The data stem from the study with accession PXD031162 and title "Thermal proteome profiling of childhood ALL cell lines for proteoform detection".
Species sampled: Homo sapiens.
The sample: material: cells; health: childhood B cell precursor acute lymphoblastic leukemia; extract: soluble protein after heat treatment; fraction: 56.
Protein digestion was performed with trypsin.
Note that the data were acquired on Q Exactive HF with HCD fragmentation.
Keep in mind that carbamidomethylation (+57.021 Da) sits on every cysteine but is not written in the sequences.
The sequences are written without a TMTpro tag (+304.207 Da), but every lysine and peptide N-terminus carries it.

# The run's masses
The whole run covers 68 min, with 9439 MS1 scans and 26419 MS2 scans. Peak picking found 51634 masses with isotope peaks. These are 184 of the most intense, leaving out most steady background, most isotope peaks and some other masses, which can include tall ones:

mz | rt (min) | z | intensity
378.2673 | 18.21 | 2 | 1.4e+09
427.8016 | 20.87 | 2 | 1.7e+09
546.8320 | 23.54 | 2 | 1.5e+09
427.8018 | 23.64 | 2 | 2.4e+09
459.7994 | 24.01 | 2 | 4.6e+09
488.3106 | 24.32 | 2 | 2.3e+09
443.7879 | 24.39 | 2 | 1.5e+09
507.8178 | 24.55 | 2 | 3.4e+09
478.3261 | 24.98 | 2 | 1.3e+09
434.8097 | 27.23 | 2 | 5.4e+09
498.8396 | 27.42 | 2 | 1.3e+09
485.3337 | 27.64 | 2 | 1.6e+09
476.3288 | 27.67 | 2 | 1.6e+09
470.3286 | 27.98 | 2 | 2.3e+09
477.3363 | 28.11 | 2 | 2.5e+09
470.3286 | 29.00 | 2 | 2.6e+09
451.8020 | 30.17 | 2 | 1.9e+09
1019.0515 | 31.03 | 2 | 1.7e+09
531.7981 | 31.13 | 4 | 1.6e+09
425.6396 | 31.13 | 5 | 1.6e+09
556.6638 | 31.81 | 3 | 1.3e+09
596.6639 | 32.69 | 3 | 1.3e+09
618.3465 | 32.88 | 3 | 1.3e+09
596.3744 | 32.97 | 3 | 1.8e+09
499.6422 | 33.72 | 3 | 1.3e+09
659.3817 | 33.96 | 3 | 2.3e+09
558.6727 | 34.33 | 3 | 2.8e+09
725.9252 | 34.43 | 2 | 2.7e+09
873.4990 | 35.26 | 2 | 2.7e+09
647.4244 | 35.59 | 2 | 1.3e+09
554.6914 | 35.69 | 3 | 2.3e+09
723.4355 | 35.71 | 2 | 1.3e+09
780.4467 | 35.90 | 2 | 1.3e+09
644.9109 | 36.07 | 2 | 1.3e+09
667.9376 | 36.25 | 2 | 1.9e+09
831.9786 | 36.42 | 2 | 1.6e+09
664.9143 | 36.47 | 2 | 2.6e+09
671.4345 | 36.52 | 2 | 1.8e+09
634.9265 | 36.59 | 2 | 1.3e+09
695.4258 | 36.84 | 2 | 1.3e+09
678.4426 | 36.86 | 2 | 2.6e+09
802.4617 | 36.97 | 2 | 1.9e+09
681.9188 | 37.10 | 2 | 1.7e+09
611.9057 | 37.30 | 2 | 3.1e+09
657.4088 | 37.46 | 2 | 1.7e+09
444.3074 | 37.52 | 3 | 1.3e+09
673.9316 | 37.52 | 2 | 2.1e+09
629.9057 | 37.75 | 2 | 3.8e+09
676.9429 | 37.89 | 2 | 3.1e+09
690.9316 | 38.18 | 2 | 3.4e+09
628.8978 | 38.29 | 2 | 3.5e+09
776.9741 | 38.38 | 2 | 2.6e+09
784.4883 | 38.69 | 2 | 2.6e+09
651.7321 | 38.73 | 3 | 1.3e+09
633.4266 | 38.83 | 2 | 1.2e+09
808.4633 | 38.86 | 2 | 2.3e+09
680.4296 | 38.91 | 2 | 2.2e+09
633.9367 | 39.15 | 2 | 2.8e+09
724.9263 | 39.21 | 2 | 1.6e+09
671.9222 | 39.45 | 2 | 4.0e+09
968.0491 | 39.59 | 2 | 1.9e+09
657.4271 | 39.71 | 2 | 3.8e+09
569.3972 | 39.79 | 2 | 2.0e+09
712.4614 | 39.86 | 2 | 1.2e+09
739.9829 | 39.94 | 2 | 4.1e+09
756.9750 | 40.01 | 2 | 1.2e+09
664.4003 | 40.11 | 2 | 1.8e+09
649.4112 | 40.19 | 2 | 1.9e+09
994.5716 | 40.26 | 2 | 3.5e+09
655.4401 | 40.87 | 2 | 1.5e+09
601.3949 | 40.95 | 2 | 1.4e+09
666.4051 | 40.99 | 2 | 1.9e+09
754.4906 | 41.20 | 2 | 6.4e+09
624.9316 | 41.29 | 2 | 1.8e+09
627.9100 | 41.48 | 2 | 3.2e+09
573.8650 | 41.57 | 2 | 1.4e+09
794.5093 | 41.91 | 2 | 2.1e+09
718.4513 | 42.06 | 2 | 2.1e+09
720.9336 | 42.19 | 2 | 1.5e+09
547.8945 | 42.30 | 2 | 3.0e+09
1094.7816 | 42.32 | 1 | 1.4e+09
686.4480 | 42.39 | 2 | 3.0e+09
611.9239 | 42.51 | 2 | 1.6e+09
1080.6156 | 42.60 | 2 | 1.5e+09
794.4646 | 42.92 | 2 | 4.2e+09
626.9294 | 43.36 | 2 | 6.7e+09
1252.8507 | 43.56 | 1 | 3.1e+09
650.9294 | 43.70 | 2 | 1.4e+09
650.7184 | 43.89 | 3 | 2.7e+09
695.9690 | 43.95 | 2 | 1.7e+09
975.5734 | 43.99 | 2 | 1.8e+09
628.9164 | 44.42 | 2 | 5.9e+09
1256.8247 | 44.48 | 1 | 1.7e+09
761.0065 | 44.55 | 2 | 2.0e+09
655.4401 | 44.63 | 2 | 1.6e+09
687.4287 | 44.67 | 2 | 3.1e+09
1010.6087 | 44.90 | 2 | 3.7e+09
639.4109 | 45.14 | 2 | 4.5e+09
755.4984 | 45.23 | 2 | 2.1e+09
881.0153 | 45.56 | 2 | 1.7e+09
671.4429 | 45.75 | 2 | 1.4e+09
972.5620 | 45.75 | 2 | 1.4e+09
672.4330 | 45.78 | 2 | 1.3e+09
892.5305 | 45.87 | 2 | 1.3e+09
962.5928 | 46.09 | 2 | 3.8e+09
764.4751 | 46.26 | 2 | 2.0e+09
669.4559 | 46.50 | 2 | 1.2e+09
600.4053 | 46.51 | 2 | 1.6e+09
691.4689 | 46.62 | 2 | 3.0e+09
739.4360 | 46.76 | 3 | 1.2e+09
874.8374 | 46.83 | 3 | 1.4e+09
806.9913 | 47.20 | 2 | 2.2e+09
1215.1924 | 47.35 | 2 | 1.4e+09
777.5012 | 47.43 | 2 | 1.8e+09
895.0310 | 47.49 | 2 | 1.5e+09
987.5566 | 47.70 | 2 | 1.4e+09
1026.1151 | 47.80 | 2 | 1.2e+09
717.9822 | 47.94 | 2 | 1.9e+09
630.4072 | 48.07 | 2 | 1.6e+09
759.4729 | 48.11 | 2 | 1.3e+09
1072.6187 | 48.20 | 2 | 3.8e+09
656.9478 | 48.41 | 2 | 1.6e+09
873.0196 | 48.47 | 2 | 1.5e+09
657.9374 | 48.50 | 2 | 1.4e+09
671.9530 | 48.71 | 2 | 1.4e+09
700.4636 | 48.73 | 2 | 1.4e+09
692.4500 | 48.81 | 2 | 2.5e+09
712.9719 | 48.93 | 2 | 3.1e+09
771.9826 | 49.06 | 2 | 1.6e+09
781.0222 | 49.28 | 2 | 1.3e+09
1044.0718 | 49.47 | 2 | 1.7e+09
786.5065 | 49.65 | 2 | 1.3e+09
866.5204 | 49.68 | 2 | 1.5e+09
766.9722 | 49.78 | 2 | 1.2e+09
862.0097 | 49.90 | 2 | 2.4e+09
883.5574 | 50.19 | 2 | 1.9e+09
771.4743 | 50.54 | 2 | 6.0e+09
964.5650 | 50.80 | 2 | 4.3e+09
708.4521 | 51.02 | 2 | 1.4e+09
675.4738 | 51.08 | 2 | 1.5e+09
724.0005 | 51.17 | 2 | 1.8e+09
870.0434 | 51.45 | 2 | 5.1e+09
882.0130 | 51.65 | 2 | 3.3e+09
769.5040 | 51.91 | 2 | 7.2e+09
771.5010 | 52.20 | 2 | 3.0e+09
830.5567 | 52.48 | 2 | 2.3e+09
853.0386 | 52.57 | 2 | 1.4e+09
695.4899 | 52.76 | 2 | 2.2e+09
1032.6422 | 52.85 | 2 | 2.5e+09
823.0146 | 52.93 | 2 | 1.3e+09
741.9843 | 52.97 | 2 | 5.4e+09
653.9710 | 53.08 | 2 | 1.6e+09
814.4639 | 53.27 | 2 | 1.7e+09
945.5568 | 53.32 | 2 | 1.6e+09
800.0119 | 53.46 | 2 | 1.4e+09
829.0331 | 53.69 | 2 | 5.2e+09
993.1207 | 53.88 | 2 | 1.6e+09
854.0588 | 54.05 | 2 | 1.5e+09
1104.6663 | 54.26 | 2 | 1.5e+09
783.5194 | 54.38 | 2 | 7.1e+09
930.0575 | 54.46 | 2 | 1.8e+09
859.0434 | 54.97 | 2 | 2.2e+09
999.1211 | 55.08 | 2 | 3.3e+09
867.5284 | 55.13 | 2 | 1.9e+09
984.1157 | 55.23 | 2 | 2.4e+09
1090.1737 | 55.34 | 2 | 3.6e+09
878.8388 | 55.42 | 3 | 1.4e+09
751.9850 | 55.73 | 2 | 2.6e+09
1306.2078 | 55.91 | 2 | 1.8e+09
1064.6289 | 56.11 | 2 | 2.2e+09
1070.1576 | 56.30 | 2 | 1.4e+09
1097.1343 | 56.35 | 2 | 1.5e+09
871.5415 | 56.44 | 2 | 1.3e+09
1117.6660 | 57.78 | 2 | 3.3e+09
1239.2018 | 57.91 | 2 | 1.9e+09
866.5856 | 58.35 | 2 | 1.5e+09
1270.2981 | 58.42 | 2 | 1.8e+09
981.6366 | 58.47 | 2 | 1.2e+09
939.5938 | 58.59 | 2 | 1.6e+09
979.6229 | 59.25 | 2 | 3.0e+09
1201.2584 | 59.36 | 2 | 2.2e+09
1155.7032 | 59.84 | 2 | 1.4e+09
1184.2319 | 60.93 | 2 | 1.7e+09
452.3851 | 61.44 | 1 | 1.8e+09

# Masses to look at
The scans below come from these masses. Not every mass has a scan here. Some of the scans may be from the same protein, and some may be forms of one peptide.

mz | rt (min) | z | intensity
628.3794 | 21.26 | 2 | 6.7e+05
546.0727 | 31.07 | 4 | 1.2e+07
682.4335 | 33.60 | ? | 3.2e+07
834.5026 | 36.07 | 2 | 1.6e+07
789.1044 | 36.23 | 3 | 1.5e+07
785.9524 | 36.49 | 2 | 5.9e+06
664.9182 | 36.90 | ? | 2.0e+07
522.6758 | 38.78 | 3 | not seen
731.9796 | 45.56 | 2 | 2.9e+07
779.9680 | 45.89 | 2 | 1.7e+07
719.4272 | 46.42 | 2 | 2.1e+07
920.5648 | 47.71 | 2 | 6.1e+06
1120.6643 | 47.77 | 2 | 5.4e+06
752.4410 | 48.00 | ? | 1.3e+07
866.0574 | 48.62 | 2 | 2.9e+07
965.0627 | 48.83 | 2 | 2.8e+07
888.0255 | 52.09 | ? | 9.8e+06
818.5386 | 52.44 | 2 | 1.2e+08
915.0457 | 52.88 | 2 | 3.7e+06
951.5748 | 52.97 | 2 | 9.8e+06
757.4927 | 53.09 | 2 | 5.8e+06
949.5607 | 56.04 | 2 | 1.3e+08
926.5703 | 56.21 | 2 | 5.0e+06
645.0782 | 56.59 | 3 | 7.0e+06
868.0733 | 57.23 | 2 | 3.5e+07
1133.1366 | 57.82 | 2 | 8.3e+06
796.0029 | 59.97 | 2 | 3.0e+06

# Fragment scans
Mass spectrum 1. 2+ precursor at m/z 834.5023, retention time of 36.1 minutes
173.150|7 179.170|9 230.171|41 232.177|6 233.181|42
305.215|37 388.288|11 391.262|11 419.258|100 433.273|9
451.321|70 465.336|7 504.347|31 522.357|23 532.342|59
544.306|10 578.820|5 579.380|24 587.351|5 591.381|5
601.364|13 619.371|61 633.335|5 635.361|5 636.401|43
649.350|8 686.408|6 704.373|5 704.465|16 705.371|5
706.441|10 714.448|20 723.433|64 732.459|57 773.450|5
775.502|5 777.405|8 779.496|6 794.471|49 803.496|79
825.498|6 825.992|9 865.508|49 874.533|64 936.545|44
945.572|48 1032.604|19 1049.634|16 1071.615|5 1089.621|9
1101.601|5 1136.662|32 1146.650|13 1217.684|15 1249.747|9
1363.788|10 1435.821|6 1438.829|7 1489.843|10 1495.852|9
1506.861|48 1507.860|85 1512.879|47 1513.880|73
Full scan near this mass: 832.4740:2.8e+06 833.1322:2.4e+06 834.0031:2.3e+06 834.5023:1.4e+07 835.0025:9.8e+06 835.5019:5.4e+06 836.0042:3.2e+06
Peak labels: cleaved tag (305.215), a1 (391.262), b1 (419.258), y1 (451.321), a2 (504.347), y2 (522.357), b2 (532.342), y3 (579.380), a3 (591.381), b3-H2O (601.364), b3 (619.371), y4 (636.401), a4 (704.465), b4-H2O (714.448), y5 (723.433), b4 (732.459), a5 (775.502), y6 (794.471), b5 (803.496), prec-H2O²⁺ (825.498), prec-NH3²⁺ (825.992), y7 (865.508), b6 (874.533), y8 (936.545), b7 (945.572), b8 (1032.604), y9 (1049.634), b9-H2O (1071.615), b9 (1089.621), y10 (1136.662), b10 (1146.650), b11 (1217.684), y11 (1249.747)
Rank 1: NISLAAASGGAK, 99%
Protein: Cytoplasmic dynein 1 heavy chain 1 (DYNC1H1, Q14204)

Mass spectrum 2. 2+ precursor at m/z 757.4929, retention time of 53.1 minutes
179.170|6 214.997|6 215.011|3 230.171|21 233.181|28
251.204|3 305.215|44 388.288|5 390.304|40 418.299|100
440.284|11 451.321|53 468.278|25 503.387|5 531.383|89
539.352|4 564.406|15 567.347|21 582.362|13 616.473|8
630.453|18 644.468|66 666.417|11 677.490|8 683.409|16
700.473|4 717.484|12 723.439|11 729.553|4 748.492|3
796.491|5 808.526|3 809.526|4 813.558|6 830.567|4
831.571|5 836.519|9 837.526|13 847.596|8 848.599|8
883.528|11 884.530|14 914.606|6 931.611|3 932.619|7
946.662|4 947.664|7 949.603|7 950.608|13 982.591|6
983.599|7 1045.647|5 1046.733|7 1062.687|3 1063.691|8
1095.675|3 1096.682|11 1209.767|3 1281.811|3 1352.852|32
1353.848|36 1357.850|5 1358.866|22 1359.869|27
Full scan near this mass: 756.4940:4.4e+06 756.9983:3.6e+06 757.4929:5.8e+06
Peak labels: cleaved tag (305.215), a1 (390.304), b1 (418.299), y1 (451.321), a2 (503.387), b2 (531.383), y2 (582.362), b3 (630.453), y3 (683.409), b4 (717.484), y4 (796.491), b5 (830.567), b5 M+1 (831.571), y5 (883.528), y5 M+1 (884.530), b6 (931.611), b6 M+1 (932.619), y6 (982.591), y6 M+1 (983.599), y7 (1095.675), y7 M+1 (1096.682)
Rank 1: ILVSLTMK selected as M+1, 99%
Protein: Serine-protein kinase ATM (ATM, Q13315)

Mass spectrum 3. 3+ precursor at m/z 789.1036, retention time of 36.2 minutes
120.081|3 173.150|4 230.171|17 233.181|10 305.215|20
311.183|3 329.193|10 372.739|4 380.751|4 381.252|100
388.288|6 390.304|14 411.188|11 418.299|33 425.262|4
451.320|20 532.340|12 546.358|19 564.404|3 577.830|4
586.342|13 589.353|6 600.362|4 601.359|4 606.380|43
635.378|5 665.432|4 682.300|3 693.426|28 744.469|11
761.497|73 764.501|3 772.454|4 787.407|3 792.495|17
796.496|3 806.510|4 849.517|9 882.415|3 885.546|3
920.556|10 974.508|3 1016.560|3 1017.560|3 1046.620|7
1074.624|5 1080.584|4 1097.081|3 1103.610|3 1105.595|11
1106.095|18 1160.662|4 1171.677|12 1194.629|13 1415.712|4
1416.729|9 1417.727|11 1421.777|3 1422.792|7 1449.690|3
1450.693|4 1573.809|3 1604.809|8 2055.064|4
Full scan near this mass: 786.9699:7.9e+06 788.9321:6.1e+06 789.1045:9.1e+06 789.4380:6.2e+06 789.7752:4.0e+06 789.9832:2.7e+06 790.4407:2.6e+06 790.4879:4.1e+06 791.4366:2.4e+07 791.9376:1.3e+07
Peak labels: immonium F (120.081), cleaved tag (305.215), internal PGR (311.183), y4-NH3²⁺ (372.739), y4²⁺ (381.252), a1 (390.304), internal PPTD (411.188), b1 (418.299), y1 (451.320), b2 (546.358), y8-NH3²⁺ (577.830), y8²⁺ (586.342), a3 (665.432), b3 (693.426), y4-NH3 (744.469), y4 (761.497), a4 (764.501), y12²⁺ (787.407), b4 (792.495), b5 (849.517), b6 (920.556), y15²⁺ (974.508), y7 (1074.624), b7 (1080.584), y8 (1171.677), b8 (1194.629), y12 (1573.809), b12 (1604.809)
Rank 1: IQFVGACNPPTDPGRK, 99%
Protein: Cytoplasmic dynein 1 heavy chain 1 (DYNC1H1, Q14204)

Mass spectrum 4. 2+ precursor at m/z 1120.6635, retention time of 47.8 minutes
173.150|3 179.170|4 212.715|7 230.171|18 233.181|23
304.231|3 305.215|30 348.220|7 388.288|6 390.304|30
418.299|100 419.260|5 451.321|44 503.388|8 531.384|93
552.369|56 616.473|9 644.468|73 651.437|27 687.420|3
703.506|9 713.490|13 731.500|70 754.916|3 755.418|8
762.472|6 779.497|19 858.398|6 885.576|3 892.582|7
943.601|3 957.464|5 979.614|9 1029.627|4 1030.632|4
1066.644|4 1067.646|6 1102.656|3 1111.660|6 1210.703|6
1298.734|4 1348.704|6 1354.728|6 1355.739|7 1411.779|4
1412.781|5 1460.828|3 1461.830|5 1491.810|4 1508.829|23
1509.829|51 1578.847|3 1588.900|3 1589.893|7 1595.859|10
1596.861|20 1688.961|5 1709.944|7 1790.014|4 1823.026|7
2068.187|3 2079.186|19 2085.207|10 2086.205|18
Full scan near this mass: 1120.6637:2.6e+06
Peak labels: cleaved tag (305.215), a1 (390.304), b1 (418.299), y1 (451.321), a2 (503.388), b2 (531.384), y2 (552.369), a3 (616.473), b3 (644.468), y3 (651.437), a4 (703.506), b4-H2O (713.490), b4 (731.500), y13²⁺ (754.916), y13²⁺ M+1 (755.418), y4-NH3 (762.472), y4 (779.497), b6 (885.576), y5 (892.582), y6 (979.614), b8 (1029.627), b8 M+1 (1030.632), y7 (1066.644), y7 M+1 (1067.646), prec-NH3²⁺ (1111.660), y9 (1210.703), y12 (1411.779), y12 M+1 (1412.781), b13 (1460.828), b13 M+1 (1461.830), y13-NH3 (1491.810), y13 (1508.829), y13 M+1 (1509.829), y14-NH3 (1578.847), b14 (1588.900), b14 M+1 (1589.893), y14 (1595.859), y14 M+1 (1596.861)
Rank 1: LLLSPGGSGSSSLQVTK selected as M+1, 99%
Protein: Transport and Golgi organization protein 6 homolog (TANGO6, Q9C0B7)

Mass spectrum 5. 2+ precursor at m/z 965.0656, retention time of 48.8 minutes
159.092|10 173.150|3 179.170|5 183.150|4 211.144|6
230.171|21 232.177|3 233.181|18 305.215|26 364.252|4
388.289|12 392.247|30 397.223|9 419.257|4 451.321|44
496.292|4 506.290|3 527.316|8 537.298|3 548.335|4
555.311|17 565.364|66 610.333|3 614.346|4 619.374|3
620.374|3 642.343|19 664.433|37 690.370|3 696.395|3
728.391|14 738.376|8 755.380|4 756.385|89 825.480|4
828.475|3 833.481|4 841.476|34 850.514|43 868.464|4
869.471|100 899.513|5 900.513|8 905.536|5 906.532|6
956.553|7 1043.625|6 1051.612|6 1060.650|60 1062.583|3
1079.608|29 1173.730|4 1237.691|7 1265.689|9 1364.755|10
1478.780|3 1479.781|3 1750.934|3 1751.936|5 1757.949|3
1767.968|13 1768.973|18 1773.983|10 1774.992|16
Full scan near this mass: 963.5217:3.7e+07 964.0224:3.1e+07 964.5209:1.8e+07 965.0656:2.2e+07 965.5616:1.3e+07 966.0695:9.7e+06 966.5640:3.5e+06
Peak labels: immonium W (159.092), internal LP-CO (183.150), internal LP (211.144), cleaved tag (305.215), a1 (364.252), b1 (392.247), internal PIW (397.223), y1 (451.321), internal PIWV (496.292), a2 (527.316), b2-H2O (537.298), y2-NH3 (548.335), b2 (555.311), y2 (565.364), internal PIWVN (610.333), a3 (614.346), b3 (642.343), y3 (664.433), a4 (728.391), b4-H2O (738.376), b4 (756.385), y4-NH3 (833.481), a5 (841.476), y4 (850.514), b5 (869.471), prec-NH3²⁺ (956.553), y6-NH3 (1043.625), a7 (1051.612), y6 (1060.650), b7-NH3 (1062.583), b7 (1079.608), y7 (1173.730), a8 (1237.691), b8 (1265.689), b9 (1364.755)
Rank 1: SYSNLPIWVNK, 90%
Protein: Cytoplasmic dynein 1 heavy chain 1 (DYNC1H1, Q14204)

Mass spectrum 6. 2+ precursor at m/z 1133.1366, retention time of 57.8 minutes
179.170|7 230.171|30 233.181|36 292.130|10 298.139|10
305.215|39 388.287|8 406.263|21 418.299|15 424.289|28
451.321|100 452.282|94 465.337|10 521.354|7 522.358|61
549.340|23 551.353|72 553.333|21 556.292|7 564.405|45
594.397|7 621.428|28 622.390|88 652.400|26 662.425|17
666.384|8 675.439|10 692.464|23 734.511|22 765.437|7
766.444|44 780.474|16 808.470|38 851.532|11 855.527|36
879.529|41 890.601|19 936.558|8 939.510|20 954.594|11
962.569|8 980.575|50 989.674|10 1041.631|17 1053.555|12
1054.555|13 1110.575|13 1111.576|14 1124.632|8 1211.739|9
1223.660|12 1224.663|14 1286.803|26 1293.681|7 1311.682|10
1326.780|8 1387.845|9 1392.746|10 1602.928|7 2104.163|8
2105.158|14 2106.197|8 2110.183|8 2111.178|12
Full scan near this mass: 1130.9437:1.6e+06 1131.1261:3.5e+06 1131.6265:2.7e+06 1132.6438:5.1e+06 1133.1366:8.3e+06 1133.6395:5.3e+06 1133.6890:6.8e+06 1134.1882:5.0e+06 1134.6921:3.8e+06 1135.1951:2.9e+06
Peak labels: internal YQ (292.130), cleaved tag (305.215), a1 (424.289), y1 (451.321), b1 (452.282), b2 (551.353), y2 (564.405), a3 (594.397), b3 (622.390), y3-NH3 (675.439), y3 (692.464), a4 (780.474), b4 (808.470), y4 (855.527), b5 (939.510), y5 (954.594), y6 (1041.631), prec-NH3²⁺ (1124.632), y8 (1211.739), b9 (1311.682), b10-H2O (1392.746)
Rank 1: FVAWMN(deam)GLSVYQIK, 95%
Protein: Cytoplasmic dynein 1 heavy chain 1 (DYNC1H1, Q14204)

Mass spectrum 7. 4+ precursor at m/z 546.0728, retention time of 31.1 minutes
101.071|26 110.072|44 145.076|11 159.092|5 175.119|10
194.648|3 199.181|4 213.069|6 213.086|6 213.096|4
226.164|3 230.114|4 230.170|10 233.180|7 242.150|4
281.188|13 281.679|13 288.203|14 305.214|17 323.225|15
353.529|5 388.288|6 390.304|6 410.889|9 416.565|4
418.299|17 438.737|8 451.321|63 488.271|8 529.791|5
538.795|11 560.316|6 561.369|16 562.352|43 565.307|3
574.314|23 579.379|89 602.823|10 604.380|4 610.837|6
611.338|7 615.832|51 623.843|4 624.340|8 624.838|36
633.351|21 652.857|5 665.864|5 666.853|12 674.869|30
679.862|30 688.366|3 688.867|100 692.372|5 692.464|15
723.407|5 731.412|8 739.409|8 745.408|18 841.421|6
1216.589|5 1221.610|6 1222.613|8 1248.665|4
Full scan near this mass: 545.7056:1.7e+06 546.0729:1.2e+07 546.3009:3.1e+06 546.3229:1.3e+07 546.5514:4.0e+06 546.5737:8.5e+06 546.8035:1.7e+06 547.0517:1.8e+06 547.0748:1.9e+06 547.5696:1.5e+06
Peak labels: immonium Q (101.071), immonium H (110.072), y1²⁺ (226.164), internal TQ (230.114), internal QL (242.150), y2-NH3²⁺ (281.679), cleaved tag (305.214), b4²⁺ (438.737), y1 (451.321), b5²⁺ (488.271), b6-H2O²⁺ (529.791), b6²⁺ (538.795), y2-H2O (561.369), y2-NH3 (562.352), b7-H2O²⁺ (565.307), b7²⁺ (574.314), y2 (579.379), b8-H2O²⁺ (615.832), b8²⁺ (624.838), b9-H2O²⁺ (679.862), b9²⁺ (688.867), y3 (692.464), b3 (739.409), b10²⁺ (745.408), b8 (1248.665)
Rank 1: YRDHVTATQLIQK, 99%
Protein: Lipopolysaccharide-responsive and beige-like anchor protein (LRBA, P50851)

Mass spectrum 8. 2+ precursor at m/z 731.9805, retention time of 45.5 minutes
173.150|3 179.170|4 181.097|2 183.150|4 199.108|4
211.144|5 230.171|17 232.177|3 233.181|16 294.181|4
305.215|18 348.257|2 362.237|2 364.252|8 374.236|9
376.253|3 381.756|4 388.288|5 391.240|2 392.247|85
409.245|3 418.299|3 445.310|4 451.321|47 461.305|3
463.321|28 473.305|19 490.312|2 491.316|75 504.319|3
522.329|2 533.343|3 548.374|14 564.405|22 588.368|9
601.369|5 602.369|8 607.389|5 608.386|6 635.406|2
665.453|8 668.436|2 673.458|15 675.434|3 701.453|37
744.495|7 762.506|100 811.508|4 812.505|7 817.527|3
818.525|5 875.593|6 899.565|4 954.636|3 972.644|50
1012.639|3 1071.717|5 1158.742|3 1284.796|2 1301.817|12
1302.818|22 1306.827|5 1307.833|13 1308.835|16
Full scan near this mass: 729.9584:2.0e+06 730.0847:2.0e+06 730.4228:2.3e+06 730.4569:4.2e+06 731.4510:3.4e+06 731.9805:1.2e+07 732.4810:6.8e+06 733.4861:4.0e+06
Peak labels: internal PT-H2O (181.097), internal PL-CO (183.150), internal PT (199.108), internal PL (211.144), cleaved tag (305.215), a1 (364.252), y4²⁺ (381.756), b1 (392.247), internal PLPT (409.245), y1 (451.321), a2 (463.321), b2-H2O (473.305), b2 (491.316), internal PLPTL (522.329), y2 (564.405), b3 (588.368), y3 (665.453), a4 (673.458), b4 (701.453), y4-H2O (744.495), y4 (762.506), y5 (875.593), y6-H2O (954.636), y6 (972.644), b7 (1012.639), y7 (1071.717)
Rank 1: SVPLPTLK, 99%
Protein: TOX high mobility group box family member 4 (TOX4, O94842)

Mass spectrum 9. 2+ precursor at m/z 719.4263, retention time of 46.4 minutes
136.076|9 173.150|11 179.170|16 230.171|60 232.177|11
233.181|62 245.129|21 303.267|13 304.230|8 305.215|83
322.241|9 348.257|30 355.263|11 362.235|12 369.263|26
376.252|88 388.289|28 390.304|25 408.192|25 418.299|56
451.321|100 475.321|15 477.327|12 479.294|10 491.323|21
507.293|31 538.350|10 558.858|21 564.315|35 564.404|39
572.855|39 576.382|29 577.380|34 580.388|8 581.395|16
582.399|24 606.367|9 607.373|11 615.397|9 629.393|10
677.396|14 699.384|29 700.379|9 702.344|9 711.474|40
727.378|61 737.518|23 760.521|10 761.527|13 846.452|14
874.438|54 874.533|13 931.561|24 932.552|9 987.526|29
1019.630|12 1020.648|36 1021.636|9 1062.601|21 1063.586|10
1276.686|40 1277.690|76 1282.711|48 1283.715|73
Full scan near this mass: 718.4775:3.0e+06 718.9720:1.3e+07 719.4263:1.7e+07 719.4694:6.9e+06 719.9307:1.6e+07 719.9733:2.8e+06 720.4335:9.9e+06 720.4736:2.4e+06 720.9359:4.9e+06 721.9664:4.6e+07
Peak labels: immonium Y (136.076), cleaved tag (305.215), a1 (348.257), b1 (376.252), y1 (451.321), a2 (479.294), b2 (507.293), b3 (564.315), y2 (564.404), a4 (699.384), y3 (711.474), b4 (727.378), a5 (846.452), b5 (874.438), y4 (874.533), y5 (931.561), b6 (987.526), y6 (1062.601)
Rank 1: AMGYFLK, 99%
Protein: Lipopolysaccharide-responsive and beige-like anchor protein (LRBA, P50851)

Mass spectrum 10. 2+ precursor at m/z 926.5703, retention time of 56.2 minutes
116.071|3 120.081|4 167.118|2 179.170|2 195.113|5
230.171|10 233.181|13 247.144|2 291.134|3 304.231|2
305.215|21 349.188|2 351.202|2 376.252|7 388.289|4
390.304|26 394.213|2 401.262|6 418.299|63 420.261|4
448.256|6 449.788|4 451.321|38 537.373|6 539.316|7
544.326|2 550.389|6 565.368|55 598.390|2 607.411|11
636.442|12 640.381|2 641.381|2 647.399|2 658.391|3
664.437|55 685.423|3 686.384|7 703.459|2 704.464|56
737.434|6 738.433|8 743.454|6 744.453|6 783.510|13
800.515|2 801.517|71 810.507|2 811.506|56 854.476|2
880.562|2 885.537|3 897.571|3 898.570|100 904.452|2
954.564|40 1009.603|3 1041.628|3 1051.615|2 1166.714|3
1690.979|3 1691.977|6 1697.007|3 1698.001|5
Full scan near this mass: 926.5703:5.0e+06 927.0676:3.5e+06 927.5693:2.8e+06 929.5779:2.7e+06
Peak labels: immonium F (120.081), internal PP-CO (167.118), internal PP (195.113), internal FV (247.144), internal FE(me) (291.134), cleaved tag (305.215), internal PPPG (349.188), internal PPGV (351.202), a1 (390.304), internal FVF (394.213), y5²⁺ (401.262), b1 (418.299), internal PPPGV (448.256), y6²⁺ (449.788), y1 (451.321), a2 (537.373), y2 (550.389), b2 (565.368), y3 (607.411), a3 (636.442), b3 (664.437), y4 (704.464), a4 (783.510), y5 (801.517), b4 (811.506), y6 (898.570), b5 (954.564), y7 (1041.628), b6 (1051.615)
Rank 1: IFVFE(me)PPPGVK, 90%
Protein: Cytoplasmic dynein 1 heavy chain 1 (DYNC1H1, Q14204)

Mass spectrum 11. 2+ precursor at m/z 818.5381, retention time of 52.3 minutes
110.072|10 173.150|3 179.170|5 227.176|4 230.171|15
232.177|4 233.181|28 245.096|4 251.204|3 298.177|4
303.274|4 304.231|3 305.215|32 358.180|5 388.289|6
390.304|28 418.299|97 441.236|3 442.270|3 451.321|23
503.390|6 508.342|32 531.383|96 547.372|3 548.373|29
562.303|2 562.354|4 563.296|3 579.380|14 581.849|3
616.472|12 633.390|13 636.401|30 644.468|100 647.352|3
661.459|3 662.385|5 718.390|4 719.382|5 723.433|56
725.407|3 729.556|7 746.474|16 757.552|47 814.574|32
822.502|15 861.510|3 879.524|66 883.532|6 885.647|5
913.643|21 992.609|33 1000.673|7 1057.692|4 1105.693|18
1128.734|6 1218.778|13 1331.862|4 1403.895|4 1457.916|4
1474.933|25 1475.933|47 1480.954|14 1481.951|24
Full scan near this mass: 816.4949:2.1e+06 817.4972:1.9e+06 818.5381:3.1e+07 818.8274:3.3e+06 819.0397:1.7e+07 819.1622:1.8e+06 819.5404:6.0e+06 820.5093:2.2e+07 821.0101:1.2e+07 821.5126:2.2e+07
Peak labels: internal LL (227.176), cleaved tag (305.215), a1 (390.304), b1 (418.299), y1 (451.321), a2 (503.390), y2 (508.342), b2 (531.383), y3-NH3 (562.354), y3 (579.380), a3 (616.472), y4 (636.401), b3 (644.468), y5 (723.433), a4 (729.556), b4 (757.552), b5 (814.574), y6 (822.502), y7-H2O (861.510), y7 (879.524), a6 (885.647), b6 (913.643), y8 (992.609), b7 (1000.673), b8 (1057.692), y9 (1105.693), b9 (1128.734), y10 (1218.778)
Rank 1: LLLIGVSGAGK, 99%
Protein: Cytoplasmic dynein 1 heavy chain 1 (DYNC1H1, Q14204)

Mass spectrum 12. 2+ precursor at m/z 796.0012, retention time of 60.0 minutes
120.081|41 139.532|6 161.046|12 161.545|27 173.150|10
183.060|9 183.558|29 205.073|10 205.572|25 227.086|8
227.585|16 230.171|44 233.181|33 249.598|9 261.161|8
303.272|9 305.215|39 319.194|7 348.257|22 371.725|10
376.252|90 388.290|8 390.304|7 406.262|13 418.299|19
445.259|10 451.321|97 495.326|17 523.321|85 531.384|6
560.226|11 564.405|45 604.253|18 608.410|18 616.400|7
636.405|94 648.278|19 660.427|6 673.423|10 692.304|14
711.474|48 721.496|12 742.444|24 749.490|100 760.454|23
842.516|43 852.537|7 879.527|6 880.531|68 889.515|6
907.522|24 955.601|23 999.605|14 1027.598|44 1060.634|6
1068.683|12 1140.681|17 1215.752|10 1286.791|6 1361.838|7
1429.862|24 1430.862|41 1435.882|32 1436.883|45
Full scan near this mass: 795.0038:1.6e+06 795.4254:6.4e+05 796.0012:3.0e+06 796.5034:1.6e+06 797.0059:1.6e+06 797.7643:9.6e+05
Peak labels: immonium F (120.081), internal FL (261.161), cleaved tag (305.215), a1 (348.257), b1 (376.252), y1 (451.321), a2 (495.326), b2 (523.321), y2 (564.405), a3 (608.410), b3 (636.405), y3 (711.474), a4 (721.496), b4 (749.490), y4 (842.516), a5 (852.537), b5 (880.531), y5 (955.601), a6 (999.605), b6 (1027.598), y6 (1068.683), b7 (1140.681), y7 (1215.752)
Rank 1: AFLLMFIK, 99%
Protein: Lipopolysaccharide-responsive and beige-like anchor protein (LRBA, P50851)

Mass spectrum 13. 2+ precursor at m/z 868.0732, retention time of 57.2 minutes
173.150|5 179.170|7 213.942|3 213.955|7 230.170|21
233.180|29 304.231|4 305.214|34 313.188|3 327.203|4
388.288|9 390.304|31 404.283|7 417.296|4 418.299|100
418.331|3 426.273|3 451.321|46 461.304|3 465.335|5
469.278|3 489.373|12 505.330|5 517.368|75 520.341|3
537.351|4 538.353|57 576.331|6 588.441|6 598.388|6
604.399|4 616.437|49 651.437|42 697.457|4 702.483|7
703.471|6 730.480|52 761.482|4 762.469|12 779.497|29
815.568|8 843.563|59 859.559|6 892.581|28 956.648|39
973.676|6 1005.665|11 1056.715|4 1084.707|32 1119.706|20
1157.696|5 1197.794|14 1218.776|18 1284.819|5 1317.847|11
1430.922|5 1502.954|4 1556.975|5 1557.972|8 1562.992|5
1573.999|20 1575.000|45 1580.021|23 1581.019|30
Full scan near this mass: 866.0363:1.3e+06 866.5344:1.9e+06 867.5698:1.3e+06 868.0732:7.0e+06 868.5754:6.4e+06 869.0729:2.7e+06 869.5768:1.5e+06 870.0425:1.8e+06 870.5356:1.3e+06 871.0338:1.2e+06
Peak labels: cleaved tag (305.214), internal VVN (313.188), internal VNL (327.203), a1 (390.304), b1 (418.299), internal VVNL (426.273), y1 (451.321), internal NLLQ (469.278), a2 (489.373), b2 (517.368), y2-H2O (520.341), y2 (538.353), a3 (588.441), b3 (616.437), y3 (651.437), a4 (702.483), b4 (730.480), y4-H2O (761.482), y4-NH3 (762.469), y4 (779.497), a5 (815.568), b5 (843.563), prec-NH3²⁺ (859.559), y5 (892.581), b6 (956.648), y6 (1005.665), a7 (1056.715), b7 (1084.707), y7 (1119.706), b8 (1197.794), y8 (1218.776), b9 (1284.819), y9 (1317.847)
Rank 1: LVVNLLQLSK, 99%
Protein: Serine-protein kinase ATM (ATM, Q13315)

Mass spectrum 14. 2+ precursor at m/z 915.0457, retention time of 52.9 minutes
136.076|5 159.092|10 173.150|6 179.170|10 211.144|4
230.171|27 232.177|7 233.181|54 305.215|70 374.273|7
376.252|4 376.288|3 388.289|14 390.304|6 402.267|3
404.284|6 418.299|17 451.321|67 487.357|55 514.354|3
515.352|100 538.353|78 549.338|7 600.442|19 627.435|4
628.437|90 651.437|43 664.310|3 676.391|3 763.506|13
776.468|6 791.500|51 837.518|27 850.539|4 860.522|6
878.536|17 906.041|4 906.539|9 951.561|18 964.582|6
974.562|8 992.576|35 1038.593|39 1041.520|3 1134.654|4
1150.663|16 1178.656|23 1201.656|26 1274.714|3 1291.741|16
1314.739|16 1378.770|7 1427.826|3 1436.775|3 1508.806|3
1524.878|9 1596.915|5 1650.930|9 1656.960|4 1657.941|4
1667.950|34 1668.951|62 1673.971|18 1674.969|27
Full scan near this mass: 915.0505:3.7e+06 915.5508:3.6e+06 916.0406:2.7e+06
Peak labels: immonium Y (136.076), immonium W (159.092), cleaved tag (305.215), a1 (374.273), b1 (402.267), y1 (451.321), a2 (487.357), b2 (515.352), y2 (538.353), a3 (600.442), b3 (628.437), y3 (651.437), a4 (763.506), b4 (791.500), y4 (837.518), a5 (850.539), b5-H2O (860.522), b5 (878.536), prec-H2O²⁺ (906.041), prec-NH3²⁺ (906.539), y5 (951.561), a6 (964.582), b6-H2O (974.562), b6 (992.576), y6 (1038.593), a7 (1150.663), b7 (1178.656), y7 (1201.656), b8-NH3 (1274.714), b8 (1291.741), y8 (1314.739), b9 (1378.770), y9 (1427.826)
Rank 1: PILYSNWLSK, 99%
Protein: Cytoplasmic dynein 1 heavy chain 1 (DYNC1H1, Q14204)

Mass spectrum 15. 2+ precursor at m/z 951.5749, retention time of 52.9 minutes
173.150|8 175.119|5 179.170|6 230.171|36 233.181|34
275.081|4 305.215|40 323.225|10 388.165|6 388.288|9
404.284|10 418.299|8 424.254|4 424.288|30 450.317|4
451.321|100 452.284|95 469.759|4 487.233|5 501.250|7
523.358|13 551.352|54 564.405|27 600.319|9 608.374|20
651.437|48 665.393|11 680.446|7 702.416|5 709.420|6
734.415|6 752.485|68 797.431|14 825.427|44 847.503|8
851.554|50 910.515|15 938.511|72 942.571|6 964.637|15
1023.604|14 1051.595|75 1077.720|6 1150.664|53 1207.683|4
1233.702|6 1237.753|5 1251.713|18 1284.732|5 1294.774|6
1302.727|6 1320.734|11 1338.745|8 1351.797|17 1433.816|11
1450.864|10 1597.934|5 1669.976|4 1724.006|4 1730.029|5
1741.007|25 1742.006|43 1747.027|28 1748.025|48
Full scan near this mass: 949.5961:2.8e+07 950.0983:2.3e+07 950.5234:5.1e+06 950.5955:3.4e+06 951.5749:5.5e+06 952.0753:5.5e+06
Peak labels: internal GGC (275.081), cleaved tag (305.215), internal GGCL (388.165), a1 (424.288), y1 (451.321), b1 (452.284), a2 (523.358), b2 (551.352), y2 (564.405), b3 (608.374), y3 (651.437), b4 (665.393), y4 (752.485), a5 (797.431), b5 (825.427), y5 (851.554), a6 (910.515), b6 (938.511), prec-H2O²⁺ (942.571), y6 (964.637), a7 (1023.604), b7 (1051.595), y7 (1077.720), b8 (1150.664), b9-H2O (1233.702), y8 (1237.753), b9 (1251.713), y9 (1294.774), b10-H2O (1320.734), b10 (1338.745), y10 (1351.797), b11-H2O (1433.816), y11 (1450.864)
Rank 1: FVGGCLIVTSIK, 99%
Protein: Lipopolysaccharide-responsive and beige-like anchor protein (LRBA, P50851)

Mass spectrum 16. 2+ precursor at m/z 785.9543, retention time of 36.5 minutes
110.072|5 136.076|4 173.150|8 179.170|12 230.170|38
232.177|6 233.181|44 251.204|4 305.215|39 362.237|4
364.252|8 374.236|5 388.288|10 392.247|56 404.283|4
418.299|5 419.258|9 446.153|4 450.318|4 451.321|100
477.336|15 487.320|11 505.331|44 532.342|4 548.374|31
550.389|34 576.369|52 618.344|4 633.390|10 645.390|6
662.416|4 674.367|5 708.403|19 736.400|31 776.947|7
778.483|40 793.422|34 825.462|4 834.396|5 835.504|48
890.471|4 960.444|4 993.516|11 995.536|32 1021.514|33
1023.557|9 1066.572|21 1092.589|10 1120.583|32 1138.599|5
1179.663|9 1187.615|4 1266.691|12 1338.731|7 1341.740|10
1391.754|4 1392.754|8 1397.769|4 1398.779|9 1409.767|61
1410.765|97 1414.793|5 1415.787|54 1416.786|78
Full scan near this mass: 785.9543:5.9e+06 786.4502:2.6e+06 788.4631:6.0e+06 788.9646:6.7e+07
Peak labels: cleaved tag (305.215), a1 (364.252), b1 (392.247), internal CGPM (446.153), y1 (451.321), a2 (477.336), b2-H2O (487.320), b2 (505.331), a3 (548.374), y2 (550.389), b3 (576.369), a4 (708.403), b4 (736.400), prec-H2O²⁺ (776.947), y4 (778.483), b5 (793.422), y5 (835.504), b6 (890.471), a7 (993.516), y6 (995.536), b7 (1021.514), y7 (1066.572), a8 (1092.589), b8 (1120.583), y8 (1179.663)
Rank 1: SLACGPMVK, 99%
Protein: Cytoplasmic dynein 1 heavy chain 1 (DYNC1H1, Q14204)

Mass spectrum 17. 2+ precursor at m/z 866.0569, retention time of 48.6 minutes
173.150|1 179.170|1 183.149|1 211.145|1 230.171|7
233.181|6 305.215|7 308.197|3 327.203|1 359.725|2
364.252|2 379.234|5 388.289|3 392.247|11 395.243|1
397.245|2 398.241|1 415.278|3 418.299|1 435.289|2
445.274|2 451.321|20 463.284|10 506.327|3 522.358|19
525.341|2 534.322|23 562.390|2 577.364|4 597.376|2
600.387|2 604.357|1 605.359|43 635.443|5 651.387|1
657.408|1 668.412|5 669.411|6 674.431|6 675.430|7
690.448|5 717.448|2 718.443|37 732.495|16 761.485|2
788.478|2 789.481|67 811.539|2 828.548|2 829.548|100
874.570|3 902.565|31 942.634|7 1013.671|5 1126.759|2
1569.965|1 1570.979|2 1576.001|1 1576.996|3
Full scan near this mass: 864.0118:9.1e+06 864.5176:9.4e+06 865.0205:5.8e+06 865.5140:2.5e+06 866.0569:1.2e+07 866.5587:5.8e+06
Peak labels: internal LP-CO (183.149), internal LP (211.145), cleaved tag (305.215), internal LPP (308.197), internal AAAI (327.203), a1 (364.252), internal ALPP (379.234), b1 (392.247), a2 (435.289), b2-H2O (445.274), y1 (451.321), b2 (463.284), a3 (506.327), y2 (522.358), b3 (534.322), a4 (577.364), b4 (605.359), y3 (635.443), a5 (690.448), b5 (718.443), y4 (732.495), a6 (761.485), b6 (789.481), y5 (829.548), a7 (874.570), b7 (902.565), y6 (942.634), y7 (1013.671), y8 (1126.759)
Rank 1: SAAAIALPPIAK, 99%
Protein: Lipopolysaccharide-responsive and beige-like anchor protein (LRBA, P50851) (or a close relative)

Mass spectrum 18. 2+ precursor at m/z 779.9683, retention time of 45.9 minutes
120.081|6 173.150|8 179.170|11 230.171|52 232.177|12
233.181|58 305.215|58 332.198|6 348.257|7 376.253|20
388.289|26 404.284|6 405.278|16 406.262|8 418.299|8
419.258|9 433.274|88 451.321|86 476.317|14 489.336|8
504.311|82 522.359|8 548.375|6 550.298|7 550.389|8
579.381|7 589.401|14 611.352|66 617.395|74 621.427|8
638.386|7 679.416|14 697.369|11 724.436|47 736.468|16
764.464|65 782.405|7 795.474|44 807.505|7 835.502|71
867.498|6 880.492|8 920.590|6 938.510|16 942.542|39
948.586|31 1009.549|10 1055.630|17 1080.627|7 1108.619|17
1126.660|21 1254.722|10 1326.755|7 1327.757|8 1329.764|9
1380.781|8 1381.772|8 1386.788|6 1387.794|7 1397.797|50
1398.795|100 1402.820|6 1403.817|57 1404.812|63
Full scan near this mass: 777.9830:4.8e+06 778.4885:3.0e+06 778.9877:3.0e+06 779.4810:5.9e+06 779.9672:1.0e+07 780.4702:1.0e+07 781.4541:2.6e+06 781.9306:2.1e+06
Peak labels: immonium F (120.081), cleaved tag (305.215), internal ALF (332.198), a1 (405.278), b1 (433.274), y1 (451.321), a2 (476.317), b2 (504.311), a3 (589.401), y2 (611.352), b3 (617.395), y3 (724.436), a4 (736.468), b4 (764.464), y4 (795.474), a5 (807.505), b5 (835.502), a6 (920.590), y5 (942.542), b6 (948.586), y6 (1055.630), a7 (1080.627), b7 (1108.619), y7 (1126.660)
Rank 1: QALFALCK, 99%
Protein: Serine-protein kinase ATM (ATM, Q13315)

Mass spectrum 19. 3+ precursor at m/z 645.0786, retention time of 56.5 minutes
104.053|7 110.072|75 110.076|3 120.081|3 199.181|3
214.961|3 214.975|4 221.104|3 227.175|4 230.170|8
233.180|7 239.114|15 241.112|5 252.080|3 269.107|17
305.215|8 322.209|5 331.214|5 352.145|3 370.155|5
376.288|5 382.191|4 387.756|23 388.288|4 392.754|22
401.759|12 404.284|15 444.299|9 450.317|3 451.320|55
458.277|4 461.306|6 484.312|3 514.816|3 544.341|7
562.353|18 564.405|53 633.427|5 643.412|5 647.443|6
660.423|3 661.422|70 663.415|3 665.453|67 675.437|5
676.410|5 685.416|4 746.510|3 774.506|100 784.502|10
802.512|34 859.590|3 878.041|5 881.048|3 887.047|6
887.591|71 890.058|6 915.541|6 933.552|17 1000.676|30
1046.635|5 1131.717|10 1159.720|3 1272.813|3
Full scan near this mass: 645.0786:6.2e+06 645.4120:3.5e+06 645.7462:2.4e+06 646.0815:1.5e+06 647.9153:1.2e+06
Peak labels: immonium M (104.053), immonium H (110.072), internal LL-CO (199.181), internal HT-H2O (221.104), internal LL (227.175), internal HT (239.114), internal MH-CO (241.112), internal MH (269.107), cleaved tag (305.215), internal MHT-H2O (352.145), internal MHT (370.155), a1 (376.288), internal IMH (382.191), y4-H2O²⁺ (392.754), y4²⁺ (401.759), b1 (404.284), y1 (451.320), y5-H2O²⁺ (458.277), b2 (461.306), y6-H2O²⁺ (514.816), b3-H2O (544.341), b3 (562.353), y2 (564.405), a4 (633.427), b4-H2O (643.412), y3-H2O (647.443), b4 (661.422), y3 (665.453), b10-H2O²⁺ (676.410), b10²⁺ (685.416), a5 (746.510), b5 (774.506), y4-H2O (784.502), y4 (802.512), a6 (859.590), b6 (887.591), y5-H2O (915.541), y5 (933.552), b7 (1000.676), y6 (1046.635), b8 (1131.717), y7 (1159.720), y8 (1272.813)
Rank 1: VGTVLLIMHTLK, 99%
Protein: Lipopolysaccharide-responsive and beige-like anchor protein (LRBA, P50851)

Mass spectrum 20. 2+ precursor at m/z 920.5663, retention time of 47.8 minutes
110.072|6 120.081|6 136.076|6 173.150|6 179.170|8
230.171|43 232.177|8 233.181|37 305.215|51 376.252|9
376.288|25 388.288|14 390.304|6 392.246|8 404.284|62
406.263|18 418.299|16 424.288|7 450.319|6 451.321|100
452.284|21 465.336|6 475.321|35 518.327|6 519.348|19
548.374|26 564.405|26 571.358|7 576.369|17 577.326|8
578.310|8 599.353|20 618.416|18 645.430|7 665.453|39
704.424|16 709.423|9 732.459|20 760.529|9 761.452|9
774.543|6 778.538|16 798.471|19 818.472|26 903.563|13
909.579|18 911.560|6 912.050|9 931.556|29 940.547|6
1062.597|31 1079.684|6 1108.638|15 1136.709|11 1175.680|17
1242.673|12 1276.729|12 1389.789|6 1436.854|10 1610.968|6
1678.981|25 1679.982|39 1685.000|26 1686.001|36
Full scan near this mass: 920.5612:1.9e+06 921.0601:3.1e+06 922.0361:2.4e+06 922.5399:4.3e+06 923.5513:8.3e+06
Peak labels: cleaved tag (305.215), a1 (376.288), b1 (404.284), y1 (451.321), b2 (475.321), a3 (548.374), y2 (564.405), b3 (576.369), y3 (665.453), b4 (704.424), y4-H2O (760.529), b5 (761.452), y4 (778.538), b6 (818.472), a7 (903.563), y5 (909.579), prec-H2O²⁺ (911.560), prec-NH3²⁺ (912.050), b7 (931.556), b8 (1062.597), y7 (1079.684), y8 (1136.709), b9 (1175.680), b10 (1276.729), y11 (1436.854)
Rank 1: VATQGGIMITIK, 99%
Protein: Transport and Golgi organization protein 6 homolog (TANGO6, Q9C0B7)

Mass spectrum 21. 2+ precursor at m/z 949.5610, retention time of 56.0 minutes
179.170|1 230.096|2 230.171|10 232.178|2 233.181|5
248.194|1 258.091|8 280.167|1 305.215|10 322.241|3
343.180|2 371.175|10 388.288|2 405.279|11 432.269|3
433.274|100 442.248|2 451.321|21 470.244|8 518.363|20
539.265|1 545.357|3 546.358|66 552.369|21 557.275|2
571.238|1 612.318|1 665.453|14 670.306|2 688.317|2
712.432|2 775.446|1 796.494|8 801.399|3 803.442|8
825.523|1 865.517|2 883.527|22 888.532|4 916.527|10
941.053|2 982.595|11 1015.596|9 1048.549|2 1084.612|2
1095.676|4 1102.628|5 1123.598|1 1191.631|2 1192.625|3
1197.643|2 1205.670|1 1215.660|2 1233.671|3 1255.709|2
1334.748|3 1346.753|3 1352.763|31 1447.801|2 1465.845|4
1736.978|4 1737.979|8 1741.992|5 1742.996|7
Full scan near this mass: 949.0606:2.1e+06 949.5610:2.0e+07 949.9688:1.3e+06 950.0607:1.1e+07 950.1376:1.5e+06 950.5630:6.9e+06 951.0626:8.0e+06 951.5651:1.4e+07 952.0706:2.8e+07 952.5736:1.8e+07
Peak labels: internal PC-CO (230.096), internal PC (258.091), cleaved tag (305.215), internal IPC (371.175), a1 (405.279), b1 (433.274), y1 (451.321), internal PCIV (470.244), a2 (518.363), b2 (546.358), y2 (552.369), internal PCIVS (557.275), y3 (665.453), internal PCIVSM (688.317), a4 (775.446), y4 (796.494), b4 (803.442), y5-H2O (865.517), y5 (883.527), a5 (888.532), b5 (916.527), prec-NH3²⁺ (941.053), y6 (982.595), b6 (1015.596), b7-H2O (1084.612), y7 (1095.676), b7 (1102.628), a8 (1205.670), b8-H2O (1215.660), b8 (1233.671), y8 (1255.709), y9-H2O (1334.748), b9 (1346.753), y9 (1352.763), b10 (1447.801), y10 (1465.845)
Rank 1: QIPCIVSMLTK, 99%
Protein: Caspase-3 (CASP3, P42574)

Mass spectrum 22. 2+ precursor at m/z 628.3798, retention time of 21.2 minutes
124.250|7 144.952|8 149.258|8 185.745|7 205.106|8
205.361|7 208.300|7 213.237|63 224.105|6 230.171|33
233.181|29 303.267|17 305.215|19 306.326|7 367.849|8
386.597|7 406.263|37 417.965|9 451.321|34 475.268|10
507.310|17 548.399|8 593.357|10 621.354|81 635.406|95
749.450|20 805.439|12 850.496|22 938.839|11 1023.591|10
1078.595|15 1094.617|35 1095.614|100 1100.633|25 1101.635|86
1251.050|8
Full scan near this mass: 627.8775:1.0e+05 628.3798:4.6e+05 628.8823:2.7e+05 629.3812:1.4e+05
Peak labels: -
Rank 1: unassigned

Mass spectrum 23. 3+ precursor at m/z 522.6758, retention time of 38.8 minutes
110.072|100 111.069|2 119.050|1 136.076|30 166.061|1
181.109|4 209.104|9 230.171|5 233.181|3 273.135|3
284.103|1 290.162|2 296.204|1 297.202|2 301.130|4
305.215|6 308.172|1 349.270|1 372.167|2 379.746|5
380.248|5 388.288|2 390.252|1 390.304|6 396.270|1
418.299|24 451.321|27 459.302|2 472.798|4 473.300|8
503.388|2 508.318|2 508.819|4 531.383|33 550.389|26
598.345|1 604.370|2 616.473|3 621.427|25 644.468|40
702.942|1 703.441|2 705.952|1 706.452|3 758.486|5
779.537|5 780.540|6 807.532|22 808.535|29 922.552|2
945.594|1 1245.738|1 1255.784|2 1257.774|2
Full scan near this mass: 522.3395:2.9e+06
Peak labels: immonium H (110.072), immonium Y (136.076), internal HA-CO (181.109), internal HA (209.104), internal YH-CO (273.135), internal YH (301.130), cleaved tag (305.215), internal HAV (308.172), internal YHA (372.167), y4²⁺ (379.746), y4²⁺ M+1 (380.248), a1 (390.304), b1 (418.299), y1 (451.321), b5²⁺ (472.798), b5²⁺ M+1 (473.300), a2 (503.388), b6²⁺ (508.318), b6²⁺ M+1 (508.819), b2 (531.383), y2 (550.389), a3 (616.473), y3 (621.427), b3 (644.468), y4 (758.486), a4 (779.537), a4 M+1 (780.540), b4 (807.532), b4 M+1 (808.535)
Rank 1: ILLYHAVK selected as M+1, 99%
Protein: Lipopolysaccharide-responsive and beige-like anchor protein (LRBA, P50851)

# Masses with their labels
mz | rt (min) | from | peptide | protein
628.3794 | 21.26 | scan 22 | unknown | -
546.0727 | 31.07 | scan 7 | YRDHVTATQLIQK | LRBA
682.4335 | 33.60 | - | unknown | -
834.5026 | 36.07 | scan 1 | NISLAAASGGAK | DYNC1H1
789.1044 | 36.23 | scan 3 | IQFVGACNPPTDPGRK | DYNC1H1
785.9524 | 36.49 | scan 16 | SLACGPMVK | DYNC1H1
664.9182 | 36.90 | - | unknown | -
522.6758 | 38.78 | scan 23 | ILLYHAVK selected as M+1 | LRBA
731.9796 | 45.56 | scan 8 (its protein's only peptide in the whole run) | SVPLPTLK | TOX4 (rests on one peptide)
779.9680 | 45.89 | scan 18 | QALFALCK | ATM
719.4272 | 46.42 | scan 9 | AMGYFLK | LRBA
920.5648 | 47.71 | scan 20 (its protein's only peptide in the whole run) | VATQGGIMITIK | TANGO6 (rests on one peptide)
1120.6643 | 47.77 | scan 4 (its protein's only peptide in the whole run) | LLLSPGGSGSSSLQVTK selected as M+1 | TANGO6 (rests on one peptide)
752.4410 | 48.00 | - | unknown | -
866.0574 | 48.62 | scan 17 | SAAAIALPPIAK | LRBA (or a close relative)
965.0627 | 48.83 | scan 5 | SYSNLPIWVNK | DYNC1H1
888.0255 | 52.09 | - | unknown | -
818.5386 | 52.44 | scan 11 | LLLIGVSGAGK | DYNC1H1
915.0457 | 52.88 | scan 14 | PILYSNWLSK | DYNC1H1
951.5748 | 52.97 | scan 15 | FVGGCLIVTSIK | LRBA
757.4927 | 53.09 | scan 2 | ILVSLTMK selected as M+1 | ATM
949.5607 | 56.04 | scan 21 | QIPCIVSMLTK | CASP3
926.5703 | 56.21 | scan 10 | IFVFE(me)PPPGVK | DYNC1H1
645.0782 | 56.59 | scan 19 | VGTVLLIMHTLK | LRBA
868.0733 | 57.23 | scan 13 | LVVNLLQLSK | ATM
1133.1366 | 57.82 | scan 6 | FVAWMN(deam)GLSVYQIK | DYNC1H1
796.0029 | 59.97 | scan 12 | AFLLMFIK | LRBA

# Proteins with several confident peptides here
- Scans 1, 3, 5, 6, 10, 11, 14 and 16: 8 peptides of Cytoplasmic dynein 1 heavy chain 1 (DYNC1H1, Q14204). These scans cover residues 892-902, 2706-2721, 2870-2879, 2933-2943, 2949-2962, 3386-3394, 4144-4154 and 4491-4502 of its 4646 residues.
- Scans 2, 13 and 18: 3 peptides of Serine-protein kinase ATM (ATM, Q13315). These scans cover residues 611-618, 1171-1178 and 1647-1656 of its 3056 residues.
- Scans 4 and 20: 2 peptides of Transport and Golgi organization protein 6 homolog (TANGO6, Q9C0B7). These scans cover residues 26-42 and 541-552 of its 1094 residues.
- Scans 7, 9, 12, 15, 17, 19 and 23: 7 peptides of Lipopolysaccharide-responsive and beige-like anchor protein (LRBA, P50851). These scans cover residues 213-224, 269-280, 611-622, 656-663, 742-748, 896-903 and 1944-1956 of its 2863 residues. 1 of the peptides could also come from a close relative.